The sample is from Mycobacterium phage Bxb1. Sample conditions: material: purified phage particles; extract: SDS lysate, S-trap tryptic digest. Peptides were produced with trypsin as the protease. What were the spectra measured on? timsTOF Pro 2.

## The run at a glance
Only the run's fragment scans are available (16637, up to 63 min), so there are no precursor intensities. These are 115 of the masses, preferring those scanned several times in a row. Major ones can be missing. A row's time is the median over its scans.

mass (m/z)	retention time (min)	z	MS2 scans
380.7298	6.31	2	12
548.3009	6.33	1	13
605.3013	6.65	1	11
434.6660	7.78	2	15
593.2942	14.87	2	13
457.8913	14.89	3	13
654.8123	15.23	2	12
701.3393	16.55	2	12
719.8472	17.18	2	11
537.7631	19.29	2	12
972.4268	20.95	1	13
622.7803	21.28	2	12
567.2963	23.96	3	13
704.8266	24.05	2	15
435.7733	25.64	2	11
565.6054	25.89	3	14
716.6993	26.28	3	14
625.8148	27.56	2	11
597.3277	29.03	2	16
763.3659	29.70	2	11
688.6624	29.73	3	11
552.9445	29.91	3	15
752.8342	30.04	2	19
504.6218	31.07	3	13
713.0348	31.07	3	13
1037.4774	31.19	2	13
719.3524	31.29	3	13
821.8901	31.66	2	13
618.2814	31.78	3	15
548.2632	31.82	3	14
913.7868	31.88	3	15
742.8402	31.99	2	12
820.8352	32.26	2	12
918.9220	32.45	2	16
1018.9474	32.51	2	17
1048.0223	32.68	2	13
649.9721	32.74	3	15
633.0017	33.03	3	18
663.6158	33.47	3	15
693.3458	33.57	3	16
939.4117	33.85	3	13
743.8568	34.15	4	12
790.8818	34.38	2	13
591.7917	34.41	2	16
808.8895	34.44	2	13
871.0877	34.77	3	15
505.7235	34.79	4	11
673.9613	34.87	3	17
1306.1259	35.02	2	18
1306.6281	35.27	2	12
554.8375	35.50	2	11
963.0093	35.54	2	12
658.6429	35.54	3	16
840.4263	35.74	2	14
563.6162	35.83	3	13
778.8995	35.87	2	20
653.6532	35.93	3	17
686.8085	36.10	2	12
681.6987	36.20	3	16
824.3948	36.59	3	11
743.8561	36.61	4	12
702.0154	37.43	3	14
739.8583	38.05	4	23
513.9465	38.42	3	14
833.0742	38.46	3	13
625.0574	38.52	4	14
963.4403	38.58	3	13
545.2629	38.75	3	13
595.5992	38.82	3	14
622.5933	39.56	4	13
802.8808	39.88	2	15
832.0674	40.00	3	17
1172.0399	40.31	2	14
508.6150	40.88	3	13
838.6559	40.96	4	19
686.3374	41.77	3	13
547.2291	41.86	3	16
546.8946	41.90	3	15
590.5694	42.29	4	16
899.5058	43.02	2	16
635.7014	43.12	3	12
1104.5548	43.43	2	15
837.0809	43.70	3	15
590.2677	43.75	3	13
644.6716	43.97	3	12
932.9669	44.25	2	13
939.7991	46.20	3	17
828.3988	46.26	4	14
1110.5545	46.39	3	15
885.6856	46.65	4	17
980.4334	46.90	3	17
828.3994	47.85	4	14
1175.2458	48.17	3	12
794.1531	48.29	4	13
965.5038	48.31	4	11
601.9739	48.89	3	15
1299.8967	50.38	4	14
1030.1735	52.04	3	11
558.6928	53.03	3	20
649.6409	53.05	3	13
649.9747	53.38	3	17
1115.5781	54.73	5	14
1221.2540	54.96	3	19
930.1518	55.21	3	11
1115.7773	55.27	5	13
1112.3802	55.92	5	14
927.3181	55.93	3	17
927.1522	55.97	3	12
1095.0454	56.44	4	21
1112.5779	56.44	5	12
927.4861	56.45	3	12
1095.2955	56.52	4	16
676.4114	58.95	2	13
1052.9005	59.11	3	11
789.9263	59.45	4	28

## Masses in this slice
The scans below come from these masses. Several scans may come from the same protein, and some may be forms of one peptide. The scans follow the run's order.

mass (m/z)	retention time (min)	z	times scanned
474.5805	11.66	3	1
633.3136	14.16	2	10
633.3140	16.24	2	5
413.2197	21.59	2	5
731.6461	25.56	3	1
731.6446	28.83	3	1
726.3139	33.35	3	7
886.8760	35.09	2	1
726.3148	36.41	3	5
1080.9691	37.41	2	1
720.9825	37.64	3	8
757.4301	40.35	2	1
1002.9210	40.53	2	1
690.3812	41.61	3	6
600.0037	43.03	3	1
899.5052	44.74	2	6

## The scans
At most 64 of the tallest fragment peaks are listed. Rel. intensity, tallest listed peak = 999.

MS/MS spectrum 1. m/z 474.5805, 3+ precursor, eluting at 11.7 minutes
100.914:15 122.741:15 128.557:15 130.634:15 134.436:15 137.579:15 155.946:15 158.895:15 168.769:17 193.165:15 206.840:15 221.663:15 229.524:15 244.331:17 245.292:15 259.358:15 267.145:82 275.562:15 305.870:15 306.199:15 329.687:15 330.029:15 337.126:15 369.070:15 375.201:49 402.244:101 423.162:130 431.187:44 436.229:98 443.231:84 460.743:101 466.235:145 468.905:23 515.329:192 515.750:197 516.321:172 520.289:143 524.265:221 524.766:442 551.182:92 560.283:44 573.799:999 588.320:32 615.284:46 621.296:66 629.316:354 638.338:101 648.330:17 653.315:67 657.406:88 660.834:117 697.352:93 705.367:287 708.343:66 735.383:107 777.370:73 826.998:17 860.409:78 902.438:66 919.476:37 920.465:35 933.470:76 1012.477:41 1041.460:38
Possible identities:
1. FQVQGQSGTSARR - low
Source protein: Head-to-tail stopper (16, Q9B0A5), if the peptide is right
Fragment ions:
375.201	b3
468.905	parent-17^3
515.750	y10-17^2
524.265	y10^2
560.283	b5
573.799	y11^2
629.316	y12-17^2
902.438	y9-17

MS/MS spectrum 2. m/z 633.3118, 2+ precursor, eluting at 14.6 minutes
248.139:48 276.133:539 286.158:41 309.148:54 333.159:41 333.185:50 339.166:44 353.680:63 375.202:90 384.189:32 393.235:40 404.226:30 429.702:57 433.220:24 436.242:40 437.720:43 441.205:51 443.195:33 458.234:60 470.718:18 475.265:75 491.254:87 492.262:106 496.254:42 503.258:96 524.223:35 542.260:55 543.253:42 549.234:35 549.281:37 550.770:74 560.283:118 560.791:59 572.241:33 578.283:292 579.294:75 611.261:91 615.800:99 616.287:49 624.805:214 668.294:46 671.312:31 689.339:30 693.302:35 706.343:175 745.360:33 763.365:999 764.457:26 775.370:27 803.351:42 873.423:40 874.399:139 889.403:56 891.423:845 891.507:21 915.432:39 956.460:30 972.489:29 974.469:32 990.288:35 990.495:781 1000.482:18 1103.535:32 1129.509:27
Possible identities:
1. FQVQGQSGTSAR - high
Source protein: Head-to-tail stopper (16, Q9B0A5)
Fragment ions:
248.139	a2
276.133	b2
333.185	y3
353.680	y7^2
375.202	b3
475.265	a4
491.254	y5
503.258	b4
543.253	b5-17
550.770	y11-18^2
560.283	b5
578.283	y6
624.805	parent-17^2
671.312	b6-17
706.343	y7
745.360	y8-18
763.365	y8
775.370	b7
874.399	y9-17
891.423	y9
915.432	b9-18
972.489	y10-18
990.495	y10

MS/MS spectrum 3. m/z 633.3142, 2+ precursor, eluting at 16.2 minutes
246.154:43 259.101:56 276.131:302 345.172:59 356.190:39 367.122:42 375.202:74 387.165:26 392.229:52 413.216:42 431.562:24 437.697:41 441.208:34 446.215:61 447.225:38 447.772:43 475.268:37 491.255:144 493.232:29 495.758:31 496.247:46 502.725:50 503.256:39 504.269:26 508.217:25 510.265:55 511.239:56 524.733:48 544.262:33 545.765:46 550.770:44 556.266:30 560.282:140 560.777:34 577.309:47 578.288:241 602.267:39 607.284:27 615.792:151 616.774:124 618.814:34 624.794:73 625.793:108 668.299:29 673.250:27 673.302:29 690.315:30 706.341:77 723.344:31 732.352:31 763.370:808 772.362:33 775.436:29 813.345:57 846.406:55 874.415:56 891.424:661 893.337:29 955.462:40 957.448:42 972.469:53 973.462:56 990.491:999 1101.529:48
Same precursor as scan 2, but 2 min later. The peaks in common include that scan's b4, b5, y5, y6, y7, y8, y9 and y10.
Possible identities:
1. FQVQGQSGTSAR - high
Source protein: Head-to-tail stopper (16, Q9B0A5)
Fragment ions:
246.154	y2
276.131	b2
356.190	internal QVQ
375.202	b3
437.697	y9-17^2
446.215	y9^2
475.268	a4
491.255	y5
495.758	y10^2
503.256	b4
550.770	y11-18^2
560.282	b5
578.288	y6
624.794	parent-17^2
706.341	y7
763.370	y8
891.424	y9
972.469	y10-18
973.462	y10-17
990.491	y10
1101.529	y11-17

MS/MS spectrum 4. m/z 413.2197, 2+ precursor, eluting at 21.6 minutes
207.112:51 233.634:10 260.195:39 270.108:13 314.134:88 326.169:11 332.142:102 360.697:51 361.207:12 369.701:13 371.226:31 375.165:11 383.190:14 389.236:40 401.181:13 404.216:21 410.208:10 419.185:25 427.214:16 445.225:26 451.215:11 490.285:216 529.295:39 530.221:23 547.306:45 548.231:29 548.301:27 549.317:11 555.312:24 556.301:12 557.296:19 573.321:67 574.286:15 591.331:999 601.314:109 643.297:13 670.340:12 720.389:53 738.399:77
Possible identities:
1. SFTTELK - high
Source protein: Head-to-tail stopper (16, Q9B0A5)
Fragment ions:
207.112	a2
260.195	y2
314.134	internal TTE-18
332.142	internal TTE
360.697	y6-18^2
369.701	y6^2
371.226	y3-18
389.236	y3
404.216	parent-18^2
419.185	b4-18
445.225	internal TTEL
490.285	y4
548.231	b5-18
573.321	y5-18
591.331	y5
720.389	y6-18
738.399	y6

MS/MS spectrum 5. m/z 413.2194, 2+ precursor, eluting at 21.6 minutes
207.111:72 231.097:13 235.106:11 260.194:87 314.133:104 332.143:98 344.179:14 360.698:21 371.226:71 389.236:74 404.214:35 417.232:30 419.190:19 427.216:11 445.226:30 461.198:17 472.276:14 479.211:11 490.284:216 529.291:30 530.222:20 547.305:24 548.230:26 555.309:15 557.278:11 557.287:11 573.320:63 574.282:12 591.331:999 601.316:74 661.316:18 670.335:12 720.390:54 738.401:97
The same precursor as scan 4 and at about the same time. The peaks in common include scan 4's y2, y3, y4, y5 and y6.
Possible identities:
1. SFTTELK - high
Source protein: Head-to-tail stopper (16, Q9B0A5)
Fragment ions:
207.111	a2
231.097	internal TE
235.106	b2
260.194	y2
314.133	internal TTE-18
332.143	internal TTE
344.179	internal TEL
360.698	y6-18^2
371.226	y3-18
389.236	y3
404.214	parent-18^2
419.190	b4-18
445.226	internal TTEL
472.276	y4-18
479.211	internal FTTE
490.284	y4
548.230	b5-18
573.320	y5-18
591.331	y5
661.316	b6-18
720.390	y6-18
738.401	y6

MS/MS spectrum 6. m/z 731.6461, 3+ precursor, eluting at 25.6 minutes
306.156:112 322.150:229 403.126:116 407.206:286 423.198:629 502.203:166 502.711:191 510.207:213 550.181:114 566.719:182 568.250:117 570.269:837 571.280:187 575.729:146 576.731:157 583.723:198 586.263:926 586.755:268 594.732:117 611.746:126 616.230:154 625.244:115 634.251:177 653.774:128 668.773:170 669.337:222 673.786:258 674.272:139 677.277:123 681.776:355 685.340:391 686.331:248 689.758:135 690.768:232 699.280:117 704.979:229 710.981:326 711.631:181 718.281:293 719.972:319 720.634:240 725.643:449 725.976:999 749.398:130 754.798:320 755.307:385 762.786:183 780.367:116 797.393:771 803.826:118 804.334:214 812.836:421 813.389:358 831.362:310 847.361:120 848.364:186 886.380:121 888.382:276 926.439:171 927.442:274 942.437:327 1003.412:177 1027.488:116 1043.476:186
Possible identities:
1. RAEMDDIGDM[Oxidation]TEQVYTM[Oxidation]R - high
Source protein: Head-to-tail stopper (16, Q9B0A5)
Fragment ions:
322.150	y2
407.206	y6^2
423.198	y3
502.203	b9^2
566.719	b10-18^2
568.250	y4-18
575.729	b10^2
586.263	y4
586.755	y9-18^2
681.776	y11^2
685.340	y5
690.768	b12^2
718.281	b6
725.643	parent-18^3
725.976	parent-17^3
754.798	b13^2
755.307	b13^2 M+1
804.334	b14^2
813.389	y6
831.362	b7
888.382	b8
942.437	y7
1003.412	b9
1043.476	y8

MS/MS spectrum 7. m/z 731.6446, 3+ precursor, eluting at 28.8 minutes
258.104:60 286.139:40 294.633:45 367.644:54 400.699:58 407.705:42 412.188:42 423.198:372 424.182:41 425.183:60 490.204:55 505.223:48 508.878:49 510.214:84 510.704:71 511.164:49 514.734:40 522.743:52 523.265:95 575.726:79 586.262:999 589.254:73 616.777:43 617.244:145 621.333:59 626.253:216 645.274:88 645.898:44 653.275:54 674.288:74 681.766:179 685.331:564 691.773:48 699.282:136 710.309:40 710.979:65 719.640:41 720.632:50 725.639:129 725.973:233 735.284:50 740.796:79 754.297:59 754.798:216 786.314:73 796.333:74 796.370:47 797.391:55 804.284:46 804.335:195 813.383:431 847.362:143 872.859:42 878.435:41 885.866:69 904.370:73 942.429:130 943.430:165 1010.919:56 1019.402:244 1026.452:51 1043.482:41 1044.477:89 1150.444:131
The same precursor as scan 6, but 3 min later. A modification may sit on another residue here, which would move the fragments between the two sites. Shared peaks include that scan's b13^2, b14^2, y3, y4, y5, y6, y7 and y8.
Possible identities:
1. RAEM[Oxidation]DDIGDMTEQVYTM[Oxidation]R - high
Source protein: Head-to-tail stopper (16, Q9B0A5)
Fragment ions:
286.139	internal DIG
367.644	b6^2
423.198	y3
424.182	b7^2
575.726	b10^2
586.262	y4
617.244	b11-18^2
621.333	y5-64
626.253	b11^2
645.274	y10^2
681.766	b12-18^2
685.331	y5
710.309	parent-64^3
725.639	parent-18^3
725.973	parent-17^3
754.798	b13^2
796.370	y6-17
804.335	b14^2
813.383	y6
847.362	b7
878.435	y7-64
885.866	b15^2
904.370	b8
942.429	y7
1019.402	b9
1026.452	y8-17
1043.482	y8
1150.444	b10

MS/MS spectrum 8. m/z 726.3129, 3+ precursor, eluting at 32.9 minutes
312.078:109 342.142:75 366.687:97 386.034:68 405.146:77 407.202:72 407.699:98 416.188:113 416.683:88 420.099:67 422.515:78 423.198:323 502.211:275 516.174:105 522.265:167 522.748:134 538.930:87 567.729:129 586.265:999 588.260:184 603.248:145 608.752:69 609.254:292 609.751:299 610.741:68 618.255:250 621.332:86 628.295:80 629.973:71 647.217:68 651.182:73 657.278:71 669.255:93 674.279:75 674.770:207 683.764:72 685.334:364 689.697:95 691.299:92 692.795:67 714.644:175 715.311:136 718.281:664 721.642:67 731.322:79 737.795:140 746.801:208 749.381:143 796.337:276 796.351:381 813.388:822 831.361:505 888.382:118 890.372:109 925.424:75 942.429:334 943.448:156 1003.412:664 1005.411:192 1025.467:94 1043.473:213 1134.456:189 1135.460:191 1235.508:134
Relative to scan 7, this peptide measures about 16.00 Da lighter. Recurring here: that scan's y3, y4, y5, y6, y7 and y8. Moved by the same mass, divided by the ion's charge: that scan's b7 to 831.361, b7^2 to 416.188, b8 to 888.382, b9 to 1003.412, b10 to 1134.456.
Possible identities:
1. RAEMDDIGDMTEQVYTM[Oxidation]R - high
Source protein: Head-to-tail stopper (16, Q9B0A5)
Fragment ions:
405.146	internal GDMT
407.202	y6^2
416.188	b7^2
423.198	y3
502.211	b9^2
522.265	y4-64
567.729	b10^2
586.265	y4
603.248	b5
609.254	b11-18^2
609.751	b11-17^2
618.255	b11^2
621.332	y5-64
674.279	y17^3
685.334	y5
718.281	b6
737.795	b13-18^2
746.801	b13^2
796.337	b14^2
796.351	y6-17
813.388	y6
831.361	b7
888.382	b8
925.424	y7-17
942.429	y7
1003.412	b9
1025.467	y8-18
1043.473	y8
1134.456	b10
1135.460	b10 M+1
1235.508	b11

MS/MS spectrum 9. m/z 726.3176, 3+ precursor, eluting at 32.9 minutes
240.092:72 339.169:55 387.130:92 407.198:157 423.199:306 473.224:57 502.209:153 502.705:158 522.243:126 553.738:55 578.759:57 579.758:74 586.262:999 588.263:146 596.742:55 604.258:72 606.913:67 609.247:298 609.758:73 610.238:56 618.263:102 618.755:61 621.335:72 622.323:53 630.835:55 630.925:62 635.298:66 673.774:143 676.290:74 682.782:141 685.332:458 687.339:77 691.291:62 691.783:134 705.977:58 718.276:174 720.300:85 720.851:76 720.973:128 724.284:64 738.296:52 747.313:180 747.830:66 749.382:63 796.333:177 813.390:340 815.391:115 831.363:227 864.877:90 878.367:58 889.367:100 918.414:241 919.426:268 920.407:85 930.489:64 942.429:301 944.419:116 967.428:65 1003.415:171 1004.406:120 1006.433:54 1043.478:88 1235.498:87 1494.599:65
The same precursor as scan 8 and at about the same time. Shared peaks include that scan's b14^2, y3, y4, y5, y6, y6^2, y7 and y8.
Possible identities:
1. RAEMDDIGDMTEQVYTM[Oxidation]R - high
Source protein: Head-to-tail stopper (16, Q9B0A5)
Fragment ions:
407.198	y6^2
423.199	y3
502.209	b9^2
502.705	b9^2 M+1
522.243	y8^2
578.759	y9-18^2
586.262	y4
609.247	b11-18^2
621.335	y5-64
673.774	b12-18^2
685.332	y5
718.276	b6
738.296	b13-17^2
796.333	b14^2
813.390	y6
831.363	b7
942.429	y7
1003.415	b9
1043.478	y8
1235.498	b11

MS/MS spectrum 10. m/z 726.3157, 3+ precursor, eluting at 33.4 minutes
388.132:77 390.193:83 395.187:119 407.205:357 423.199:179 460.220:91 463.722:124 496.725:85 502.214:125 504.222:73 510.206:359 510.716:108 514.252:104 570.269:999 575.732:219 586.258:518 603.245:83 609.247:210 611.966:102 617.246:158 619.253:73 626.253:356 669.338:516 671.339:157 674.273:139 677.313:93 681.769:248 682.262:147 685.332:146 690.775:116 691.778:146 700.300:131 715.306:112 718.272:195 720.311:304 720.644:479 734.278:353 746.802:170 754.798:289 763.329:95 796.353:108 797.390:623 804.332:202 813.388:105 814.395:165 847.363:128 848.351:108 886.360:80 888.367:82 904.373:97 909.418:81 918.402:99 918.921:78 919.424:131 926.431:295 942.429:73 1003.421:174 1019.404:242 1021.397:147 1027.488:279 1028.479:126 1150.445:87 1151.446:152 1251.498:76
Against scan 7, this peptide measures about 15.99 Da lighter. The peaks in common include that scan's b7, b8, b9, b10, b10^2, b11^2, b13^2 and b14^2. Moved by the same mass: scan 7's y3 to 407.205, y4 to 570.269, y5 to 669.338, y6 to 797.390, y7 to 926.431.
Possible identities:
1. RAEM[Oxidation]DDIGDMTEQVYTMR - high
Source protein: Head-to-tail stopper (16, Q9B0A5)
Fragment ions:
390.193	y6-18^2
407.205	y3
463.722	y7^2
504.222	b4
510.206	b9^2
514.252	y8^2
570.269	y4
575.732	b10^2
617.246	b11-18^2
619.253	b5
626.253	b11^2
669.338	y5
681.769	b12-18^2
682.262	b12-17^2
690.775	b12^2
720.311	parent-18^3
720.644	parent-17^3
734.278	b6
754.798	b13^2
797.390	y6
804.332	b14^2
847.363	b7
886.360	b8-18
904.373	b8
909.418	y7-17
926.431	y7
1019.404	b9
1027.488	y8
1150.445	b10
1251.498	b11

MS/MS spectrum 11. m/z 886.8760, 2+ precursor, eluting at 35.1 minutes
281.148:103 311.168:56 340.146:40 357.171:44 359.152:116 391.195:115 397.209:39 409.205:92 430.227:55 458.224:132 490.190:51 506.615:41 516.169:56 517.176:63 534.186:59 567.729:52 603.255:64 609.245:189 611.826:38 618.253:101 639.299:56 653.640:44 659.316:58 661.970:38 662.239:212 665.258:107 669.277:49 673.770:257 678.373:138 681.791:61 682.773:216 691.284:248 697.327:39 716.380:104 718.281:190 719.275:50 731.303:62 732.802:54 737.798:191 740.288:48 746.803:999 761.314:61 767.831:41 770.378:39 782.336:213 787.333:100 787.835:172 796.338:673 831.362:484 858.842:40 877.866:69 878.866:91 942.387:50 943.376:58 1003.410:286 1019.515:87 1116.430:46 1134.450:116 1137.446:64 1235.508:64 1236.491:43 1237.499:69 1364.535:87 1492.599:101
Against scan 8, this peptide measures about 404.18 Da lighter. Shared peaks include that scan's b7, b9, b10, b10^2, b11, b11^2, b13^2 and b14^2. Shifted by that mass: that scan's y5 to 281.148 (y2 here), y6 to 409.205 (y3 here), y8 to 639.299 (y5 here).
Possible identities:
1. RAEMDDIGDMTEQVY - high
Source protein: Head-to-tail stopper (16, Q9B0A5)
Fragment ions:
281.148	y2
359.152	internal TEQ
391.195	y3-18
409.205	y3
458.224	internal TEQV
567.729	b10^2
603.255	b5
609.245	b11-18^2
618.253	b11^2
639.299	y5
673.770	b12-18^2
682.773	b12^2
718.281	b6
737.798	b13-18^2
746.803	b13^2
787.333	b14-18^2
787.835	b14-18^2 M+1
796.338	b14^2
831.362	b7
877.866	parent-18^2
942.387	y8
1003.410	b9
1116.430	b10-18
1134.450	b10
1235.508	b11
1364.535	b12
1492.599	b13

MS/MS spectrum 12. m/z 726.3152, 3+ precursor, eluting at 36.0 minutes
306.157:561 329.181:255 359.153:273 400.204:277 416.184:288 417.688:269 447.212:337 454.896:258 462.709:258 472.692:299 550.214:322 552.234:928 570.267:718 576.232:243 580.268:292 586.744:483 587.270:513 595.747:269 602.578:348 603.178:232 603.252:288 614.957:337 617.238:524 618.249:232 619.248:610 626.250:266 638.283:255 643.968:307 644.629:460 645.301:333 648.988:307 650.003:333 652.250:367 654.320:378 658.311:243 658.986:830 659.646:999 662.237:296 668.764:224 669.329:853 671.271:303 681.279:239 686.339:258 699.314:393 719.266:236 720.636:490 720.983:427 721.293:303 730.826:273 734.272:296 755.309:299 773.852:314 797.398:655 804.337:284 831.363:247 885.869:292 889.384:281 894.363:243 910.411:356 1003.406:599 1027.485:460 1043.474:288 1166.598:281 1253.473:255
Same precursor as scan 10, but 3 min later. A modification may sit on another residue here, which would move the fragments between the two sites. The peaks in common include that scan's b11^2, b14^2, y4, y5, y6 and y8.
Possible identities:
1. RAEMDDIGDM[Oxidation]TEQVYTMR - high
Source protein: Head-to-tail stopper (16, Q9B0A5)
Fragment ions:
306.157	y2
359.153	internal TEQ
416.184	b7^2
570.267	y4
603.252	b5
617.238	b11-18^2
626.250	b11^2
669.329	y5
720.636	parent-17^3
797.398	y6
804.337	b14^2
831.363	b7
885.869	b15^2
1003.406	b9
1027.485	y8

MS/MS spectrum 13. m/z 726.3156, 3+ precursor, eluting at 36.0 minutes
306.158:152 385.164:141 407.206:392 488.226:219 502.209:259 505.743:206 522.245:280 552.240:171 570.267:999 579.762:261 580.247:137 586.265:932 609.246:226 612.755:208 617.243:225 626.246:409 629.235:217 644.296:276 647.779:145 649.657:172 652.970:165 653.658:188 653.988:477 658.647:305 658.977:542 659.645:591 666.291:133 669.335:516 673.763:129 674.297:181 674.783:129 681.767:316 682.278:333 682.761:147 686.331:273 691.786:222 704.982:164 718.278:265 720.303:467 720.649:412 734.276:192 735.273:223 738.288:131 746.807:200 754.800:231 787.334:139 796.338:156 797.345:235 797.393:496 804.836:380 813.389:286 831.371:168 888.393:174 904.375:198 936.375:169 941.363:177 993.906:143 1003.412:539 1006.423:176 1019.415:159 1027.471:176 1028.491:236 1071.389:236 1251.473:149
The same precursor as scan 10, but 3 min later. A modification may sit on another residue here, which would move the fragments between the two sites. Shared peaks include that scan's b11^2, b13^2, y3, y4, y5 and y6.
Possible identities:
1. RAEMDDIGDM[Oxidation]TEQVYTMR - high
Source protein: Head-to-tail stopper (16, Q9B0A5)
Fragment ions:
306.158	y2
407.206	y3
488.226	b4
502.209	b9^2
570.267	y4
617.243	b11-18^2
626.246	b11^2
669.335	y5
681.767	b12-18^2
704.982	parent-64^3
718.278	b6
720.303	parent-18^3
754.800	b13^2
797.393	y6
1003.412	b9

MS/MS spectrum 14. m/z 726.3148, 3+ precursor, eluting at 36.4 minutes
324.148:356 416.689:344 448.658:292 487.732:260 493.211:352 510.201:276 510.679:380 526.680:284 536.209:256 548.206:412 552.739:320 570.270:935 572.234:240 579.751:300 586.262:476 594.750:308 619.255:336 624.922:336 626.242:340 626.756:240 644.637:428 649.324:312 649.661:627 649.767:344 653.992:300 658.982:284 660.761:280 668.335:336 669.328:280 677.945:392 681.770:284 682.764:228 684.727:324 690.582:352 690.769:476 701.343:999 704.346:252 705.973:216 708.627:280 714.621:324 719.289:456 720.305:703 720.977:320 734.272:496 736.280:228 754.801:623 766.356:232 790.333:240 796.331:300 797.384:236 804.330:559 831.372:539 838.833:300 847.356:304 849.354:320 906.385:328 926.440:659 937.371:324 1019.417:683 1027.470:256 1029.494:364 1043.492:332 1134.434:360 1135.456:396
Same precursor as scan 12 and at about the same time. A modification may sit on another residue here, which would move the fragments between the two sites. Recurring here: that scan's b11^2, b14^2, y4, y5, y6 and y8.
Possible identities:
1. RAEM[Oxidation]DDIGDMTEQVYTMR - high
Source protein: Head-to-tail stopper (16, Q9B0A5)
Fragment ions:
510.201	b9^2
570.270	y4
619.255	b5
626.242	b11^2
669.328	y5
681.770	b12-18^2
690.769	b12^2
720.305	parent-18^3
734.272	b6
754.801	b13^2
797.384	y6
804.330	b14^2
847.356	b7
926.440	y7
1019.417	b9
1027.470	y8

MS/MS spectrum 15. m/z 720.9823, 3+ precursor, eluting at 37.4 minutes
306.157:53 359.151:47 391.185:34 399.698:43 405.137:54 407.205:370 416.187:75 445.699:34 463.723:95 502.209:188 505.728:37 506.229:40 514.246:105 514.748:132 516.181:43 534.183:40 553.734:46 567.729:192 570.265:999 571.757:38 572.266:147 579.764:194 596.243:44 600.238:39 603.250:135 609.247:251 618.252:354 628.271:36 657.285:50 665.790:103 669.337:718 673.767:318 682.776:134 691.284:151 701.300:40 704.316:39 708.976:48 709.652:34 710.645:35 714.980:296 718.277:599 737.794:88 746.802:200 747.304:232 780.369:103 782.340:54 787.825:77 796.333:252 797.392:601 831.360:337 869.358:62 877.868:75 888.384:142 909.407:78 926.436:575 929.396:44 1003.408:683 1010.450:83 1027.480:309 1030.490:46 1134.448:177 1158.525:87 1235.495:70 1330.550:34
Relative to scan 8, the neutral mass is about 15.99 Da lighter. Shared peaks include scan 8's b9, b9^2, b10, b10^2, b11, b11^2, b13^2 and b14^2. Moved by the same mass: scan 8's y3 to 407.205, y4 to 570.265, y5 to 669.337, y6 to 797.392, y7 to 926.436.
Possible identities:
1. RAEMDDIGDMTEQVYTMR - high
Source protein: Head-to-tail stopper (16, Q9B0A5)
Fragment ions:
306.157	y2
359.151	internal TEQ
407.205	y3
416.187	b7^2
463.723	y7^2
502.209	b9^2
505.728	y8-17^2
506.229	y8-17^2 M+1
514.246	y8^2
514.748	y8^2 M+1
567.729	b10^2
570.265	y4
579.764	y9^2
603.250	b5
609.247	b11-18^2
618.252	b11^2
628.271	y10-18^2
665.790	y11^2
669.337	y5
673.767	b12-18^2
682.776	b12^2
714.980	parent-18^3
718.277	b6
737.794	b13-18^2
746.802	b13^2
747.304	b13^2 M+1
780.369	y6-17
787.825	b14-17^2
796.333	b14^2
797.392	y6
831.360	b7
869.358	b15-17^2
877.868	b15^2
888.384	b8
909.407	y7-17
926.436	y7
1003.408	b9
1010.450	y8-17
1027.480	y8
1134.448	b10
1158.525	y9
1235.495	b11

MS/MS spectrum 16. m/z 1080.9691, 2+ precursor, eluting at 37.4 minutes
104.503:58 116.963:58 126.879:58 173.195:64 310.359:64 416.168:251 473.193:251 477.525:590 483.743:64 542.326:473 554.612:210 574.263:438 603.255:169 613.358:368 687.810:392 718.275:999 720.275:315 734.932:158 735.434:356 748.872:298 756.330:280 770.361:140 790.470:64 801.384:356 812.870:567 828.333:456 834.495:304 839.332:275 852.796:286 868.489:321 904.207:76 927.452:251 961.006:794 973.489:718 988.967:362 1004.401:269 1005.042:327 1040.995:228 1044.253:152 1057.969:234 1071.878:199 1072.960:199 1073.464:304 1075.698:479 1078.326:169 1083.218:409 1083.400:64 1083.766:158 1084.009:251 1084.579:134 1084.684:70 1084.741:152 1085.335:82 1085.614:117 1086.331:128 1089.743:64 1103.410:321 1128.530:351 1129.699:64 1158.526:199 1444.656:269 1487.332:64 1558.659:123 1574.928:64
The same neutral mass as scan 15, at another charge and at about the same time. Recurring here: scan 15's b5, b6 and y9.
Possible identities:
1. RAEMDDIGDMTEQVYTMR - low
Source protein: Head-to-tail stopper (16, Q9B0A5), if the peptide is right
Fragment ions:
603.255	b5
718.275	b6
1158.526	y9
1558.659	y13

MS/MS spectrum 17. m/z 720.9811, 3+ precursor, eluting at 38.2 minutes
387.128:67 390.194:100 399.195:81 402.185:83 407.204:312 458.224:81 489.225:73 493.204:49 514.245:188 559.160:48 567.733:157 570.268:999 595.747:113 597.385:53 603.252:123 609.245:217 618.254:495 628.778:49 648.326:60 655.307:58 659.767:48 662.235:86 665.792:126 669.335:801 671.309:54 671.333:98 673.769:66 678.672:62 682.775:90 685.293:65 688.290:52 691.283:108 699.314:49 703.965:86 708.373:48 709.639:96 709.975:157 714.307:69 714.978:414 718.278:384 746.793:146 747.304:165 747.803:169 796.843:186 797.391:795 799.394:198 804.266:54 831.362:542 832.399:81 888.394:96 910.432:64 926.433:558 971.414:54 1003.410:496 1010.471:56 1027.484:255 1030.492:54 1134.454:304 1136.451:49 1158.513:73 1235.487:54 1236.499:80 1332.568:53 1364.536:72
Same precursor as scan 15. Shared peaks include scan 15's y4, y5, y6, y7, y8, y8^2, y9 and y11^2.
Possible identities:
1. RAEMDDIGDMTEQVYTMR - high
Source protein: Head-to-tail stopper (16, Q9B0A5)
Fragment ions:
390.194	y6-18^2
399.195	y6^2
407.204	y3
458.224	internal TEQV
493.204	b9-18^2
514.245	y8^2
567.733	b10^2
570.268	y4
603.252	b5
609.245	b11-18^2
618.254	b11^2
665.792	y11^2
669.335	y5
673.769	b12-18^2
682.775	b12^2
714.978	parent-18^3
718.278	b6
746.793	b13^2
797.391	y6
831.362	b7
888.394	b8
926.433	y7
1003.410	b9
1027.484	y8
1134.454	b10
1158.513	y9
1235.487	b11
1236.499	b11 M+1
1364.536	b12

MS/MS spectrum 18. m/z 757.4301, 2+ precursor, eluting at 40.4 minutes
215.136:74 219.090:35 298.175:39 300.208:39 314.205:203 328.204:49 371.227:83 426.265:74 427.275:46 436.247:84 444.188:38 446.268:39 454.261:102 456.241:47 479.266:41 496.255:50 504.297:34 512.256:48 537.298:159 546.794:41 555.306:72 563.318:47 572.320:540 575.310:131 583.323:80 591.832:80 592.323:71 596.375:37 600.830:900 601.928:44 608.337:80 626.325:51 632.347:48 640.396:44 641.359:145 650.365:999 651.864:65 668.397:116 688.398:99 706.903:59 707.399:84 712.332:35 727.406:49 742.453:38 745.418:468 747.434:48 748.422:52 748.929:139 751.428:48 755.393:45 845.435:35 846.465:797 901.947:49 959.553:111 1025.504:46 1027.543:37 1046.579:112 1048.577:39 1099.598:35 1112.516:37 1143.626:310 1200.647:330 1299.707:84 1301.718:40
Possible identities:
1. TLVGPSLTGIETVAR - high
Source protein: Head-to-tail stopper (16, Q9B0A5)
Fragment ions:
215.136	b2
298.175	internal PSL
314.205	b3
328.204	y3-17
371.227	b4
446.268	y4
456.241	internal PSLTG
537.298	b6-18
555.306	b6
563.318	y11-18^2
572.320	y11^2
575.310	y5
591.832	y12-18^2
592.323	y12-17^2
600.830	y12^2
640.396	a7
641.359	y13-18^2
650.365	y13^2
668.397	b7
688.398	y6
706.903	y14^2
707.399	y14^2 M+1
727.406	y7-18
745.418	y7
748.422	parent-18^2
748.929	parent-17^2
751.428	b8-18
846.465	y8
959.553	y9
1046.579	y10
1143.626	y11
1200.647	y12
1299.707	y13

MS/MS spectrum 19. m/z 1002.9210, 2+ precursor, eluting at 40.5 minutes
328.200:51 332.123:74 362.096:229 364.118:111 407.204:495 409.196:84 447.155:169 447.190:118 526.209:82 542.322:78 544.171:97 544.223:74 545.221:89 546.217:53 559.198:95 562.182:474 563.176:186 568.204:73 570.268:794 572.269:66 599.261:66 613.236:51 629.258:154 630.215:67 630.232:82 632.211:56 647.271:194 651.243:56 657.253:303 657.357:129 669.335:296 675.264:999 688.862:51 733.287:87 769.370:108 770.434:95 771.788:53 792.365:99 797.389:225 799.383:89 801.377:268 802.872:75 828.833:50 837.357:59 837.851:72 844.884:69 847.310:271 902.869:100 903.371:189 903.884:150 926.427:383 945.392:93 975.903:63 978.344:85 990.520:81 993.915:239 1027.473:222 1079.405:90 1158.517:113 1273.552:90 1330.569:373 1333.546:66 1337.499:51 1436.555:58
Against scan 17, the neutral mass is about 156.09 Da lighter. Recurring here: scan 17's y3, y4, y5, y6, y7, y8 and y9. Shifted by that mass: that scan's b5 to 447.155 (b4 here), b6 to 562.182 (b5 here), b7 to 675.264 (b6 here), b9 to 847.310 (b8 here), b10 to 978.344 (b9 here).
Possible identities:
1. AEMDDIGDMTEQVYTMR - high
Source protein: Head-to-tail stopper (16, Q9B0A5)
Fragment ions:
332.123	b3
407.204	y3
447.155	b4
544.171	b5-18
562.182	b5
570.268	y4
647.271	a6
657.253	b6-18
669.335	y5
675.264	b6
797.389	y6
828.833	y14-17^2
837.357	y14^2
847.310	b8
902.869	y15^2
903.371	y15^2 M+1
926.427	y7
978.344	b9
993.915	parent-18^2
1027.473	y8
1079.405	b10
1158.517	y9
1273.552	y10
1330.569	y11

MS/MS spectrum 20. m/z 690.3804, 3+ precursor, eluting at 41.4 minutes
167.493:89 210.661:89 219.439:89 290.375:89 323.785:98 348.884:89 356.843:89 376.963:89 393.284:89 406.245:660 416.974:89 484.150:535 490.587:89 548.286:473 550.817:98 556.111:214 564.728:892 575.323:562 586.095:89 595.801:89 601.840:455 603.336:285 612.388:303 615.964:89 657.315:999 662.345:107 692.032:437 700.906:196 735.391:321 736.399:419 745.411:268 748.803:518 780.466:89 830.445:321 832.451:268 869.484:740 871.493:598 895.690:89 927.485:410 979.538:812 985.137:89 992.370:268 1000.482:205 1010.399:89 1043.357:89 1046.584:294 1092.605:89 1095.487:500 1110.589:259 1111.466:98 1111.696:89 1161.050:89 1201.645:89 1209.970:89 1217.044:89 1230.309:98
Compared with scan 18, the neutral mass is about 555.27 Da heavier. Shared peaks include that scan's y10. Shifted by that mass: that scan's b3 to 869.484 (b8 here), b6 to 1110.589 (b11 here).
Possible identities:
1. DRLGNTLVGPSLTGIETVAR - fairly high
Source protein: Head-to-tail stopper (16, Q9B0A5)
Fragment ions:
603.336	b12-18^2
869.484	b8
1046.584	y10
1110.589	b11

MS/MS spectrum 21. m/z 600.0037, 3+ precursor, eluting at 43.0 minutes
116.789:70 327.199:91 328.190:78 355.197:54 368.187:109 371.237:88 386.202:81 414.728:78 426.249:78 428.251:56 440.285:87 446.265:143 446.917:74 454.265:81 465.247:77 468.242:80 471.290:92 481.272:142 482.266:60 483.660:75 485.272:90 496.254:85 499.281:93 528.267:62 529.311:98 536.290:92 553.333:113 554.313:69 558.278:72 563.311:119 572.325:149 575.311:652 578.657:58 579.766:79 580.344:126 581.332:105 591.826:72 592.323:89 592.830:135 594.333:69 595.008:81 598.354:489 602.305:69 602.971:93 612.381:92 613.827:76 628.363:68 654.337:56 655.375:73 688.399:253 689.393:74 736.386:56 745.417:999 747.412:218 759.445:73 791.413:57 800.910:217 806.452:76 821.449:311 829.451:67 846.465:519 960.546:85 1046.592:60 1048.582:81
Compared with scan 18, the neutral mass is about 284.14 Da heavier. The peaks in common include that scan's y4, y5, y6, y7, y8, y10 and y11^2. Moved by the same mass: that scan's b2 to 499.281 (b5 here), b3 to 598.354 (b6 here), b4 to 655.375 (b7 here).
Possible identities:
1. LGNTLVGPSLTGIETVAR - high
Source protein: Head-to-tail stopper (16, Q9B0A5)
Fragment ions:
355.197	internal GPSL
368.187	b4-18
386.202	b4
414.728	y8-18^2
428.251	internal NTLV
446.265	y4
471.290	a5
481.272	b5-18
482.266	b5-17
499.281	b5
558.278	y5-17
563.311	y11-18^2
572.325	y11^2
575.311	y5
580.344	b6-18
581.332	b6-17
591.826	y12-18^2
592.323	y12-17^2
594.333	parent-17^3
598.354	b6
655.375	b7
688.399	y6
745.417	y7
821.449	b9-18
829.451	y8-17
846.465	y8
1046.592	y10

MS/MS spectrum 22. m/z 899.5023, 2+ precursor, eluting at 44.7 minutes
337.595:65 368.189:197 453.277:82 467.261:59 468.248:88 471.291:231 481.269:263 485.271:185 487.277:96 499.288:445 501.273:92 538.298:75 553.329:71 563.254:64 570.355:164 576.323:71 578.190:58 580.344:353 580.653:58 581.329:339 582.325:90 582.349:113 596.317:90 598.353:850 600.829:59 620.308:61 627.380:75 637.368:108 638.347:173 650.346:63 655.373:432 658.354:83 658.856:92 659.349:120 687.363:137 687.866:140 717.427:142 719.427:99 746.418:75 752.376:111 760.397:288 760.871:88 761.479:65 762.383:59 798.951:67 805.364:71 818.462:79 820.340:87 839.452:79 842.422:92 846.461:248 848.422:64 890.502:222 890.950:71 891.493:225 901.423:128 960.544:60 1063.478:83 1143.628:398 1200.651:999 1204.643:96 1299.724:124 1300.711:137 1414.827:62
The same neutral mass as scan 21, at another charge, but 2 min later. Shared peaks include that scan's b5, b6, b7 and y8.
Possible identities:
1. LGNTLVGPSLTGIETVAR - fairly high
Source protein: Head-to-tail stopper (16, Q9B0A5)
Fragment ions:
368.189	b4-18
471.291	a5
481.269	b5-18
499.288	b5
570.355	a6
580.344	b6-18
581.329	b6-17
598.353	b6
600.829	y12^2
627.380	a7
637.368	b7-18
638.347	b7-17
655.373	b7
839.452	b9
846.461	y8
890.502	parent-18^2
1143.628	y11
1200.651	y12
1299.724	y13

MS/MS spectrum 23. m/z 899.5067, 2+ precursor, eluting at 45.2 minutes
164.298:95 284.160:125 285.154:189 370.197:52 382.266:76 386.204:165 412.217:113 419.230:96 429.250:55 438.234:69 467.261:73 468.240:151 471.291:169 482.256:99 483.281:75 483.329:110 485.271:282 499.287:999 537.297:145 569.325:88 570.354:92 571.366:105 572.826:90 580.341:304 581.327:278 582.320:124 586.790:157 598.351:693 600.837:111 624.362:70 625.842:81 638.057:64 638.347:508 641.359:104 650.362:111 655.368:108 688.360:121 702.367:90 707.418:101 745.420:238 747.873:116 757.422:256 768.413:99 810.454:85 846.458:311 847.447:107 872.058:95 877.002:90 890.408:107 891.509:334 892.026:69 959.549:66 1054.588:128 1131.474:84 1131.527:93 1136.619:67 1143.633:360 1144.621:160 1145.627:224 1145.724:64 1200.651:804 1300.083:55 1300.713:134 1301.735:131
Same precursor as scan 22. The peaks in common include scan 22's b5, b6, b7, y8, y11, y12 and y12^2.
Possible identities:
1. LGNTLVGPSLTGIETVAR - fairly high
Source protein: Head-to-tail stopper (16, Q9B0A5)
Fragment ions:
285.154	b3
386.204	b4
429.250	y4-17
471.291	a5
482.256	b5-17
499.287	b5
569.325	internal PSLTGI
570.354	a6
580.341	b6-18
581.327	b6-17
598.351	b6
600.837	y12^2
638.347	b7-17
641.359	y13-18^2
650.362	y13^2
655.368	b7
745.420	y7
757.422	y15^2
846.458	y8
959.549	y9
1143.633	y11
1200.651	y12

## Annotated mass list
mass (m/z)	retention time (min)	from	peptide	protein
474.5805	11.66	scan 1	FQVQGQSGTSARR (uncertain)	Head-to-tail stopper (Q9B0A5), if the peptide is right
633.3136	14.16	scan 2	FQVQGQSGTSAR	Head-to-tail stopper (Q9B0A5)
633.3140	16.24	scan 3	FQVQGQSGTSAR	Head-to-tail stopper (Q9B0A5)
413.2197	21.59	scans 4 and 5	SFTTELK	Head-to-tail stopper (Q9B0A5)
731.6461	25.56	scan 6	RAEMDDIGDM[Oxidation]TEQVYTM[Oxidation]R	Head-to-tail stopper (Q9B0A5)
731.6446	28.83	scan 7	RAEM[Oxidation]DDIGDMTEQVYTM[Oxidation]R	Head-to-tail stopper (Q9B0A5)
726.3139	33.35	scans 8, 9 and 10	RAEMDDIGDMTEQVYTM[Oxidation]R	Head-to-tail stopper (Q9B0A5)
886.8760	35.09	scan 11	RAEMDDIGDMTEQVY	Head-to-tail stopper (Q9B0A5)
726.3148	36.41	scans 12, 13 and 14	RAEMDDIGDM[Oxidation]TEQVYTMR	Head-to-tail stopper (Q9B0A5)
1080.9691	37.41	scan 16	RAEMDDIGDMTEQVYTMR (uncertain)	Head-to-tail stopper (Q9B0A5), if the peptide is right
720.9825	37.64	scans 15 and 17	RAEMDDIGDMTEQVYTMR	Head-to-tail stopper (Q9B0A5)
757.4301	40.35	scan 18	TLVGPSLTGIETVAR	Head-to-tail stopper (Q9B0A5)
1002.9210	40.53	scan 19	AEMDDIGDMTEQVYTMR	Head-to-tail stopper (Q9B0A5)
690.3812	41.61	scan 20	DRLGNTLVGPSLTGIETVAR	Head-to-tail stopper (Q9B0A5)
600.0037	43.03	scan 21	LGNTLVGPSLTGIETVAR	Head-to-tail stopper (Q9B0A5)
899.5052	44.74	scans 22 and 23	LGNTLVGPSLTGIETVAR	Head-to-tail stopper (Q9B0A5)

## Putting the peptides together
- Scans 2, 3, 4, 5, 6, 7, 8, 9, 10, 11, 12, 13, 14, 15, 17, 18, 19, 20, 21, 22 and 23: 8 peptides of Head-to-tail stopper (16, Q9B0A5). These scans cover residues 30-79 and 83-89 of its 126 residues. Scans 1 and 16 may belong here too.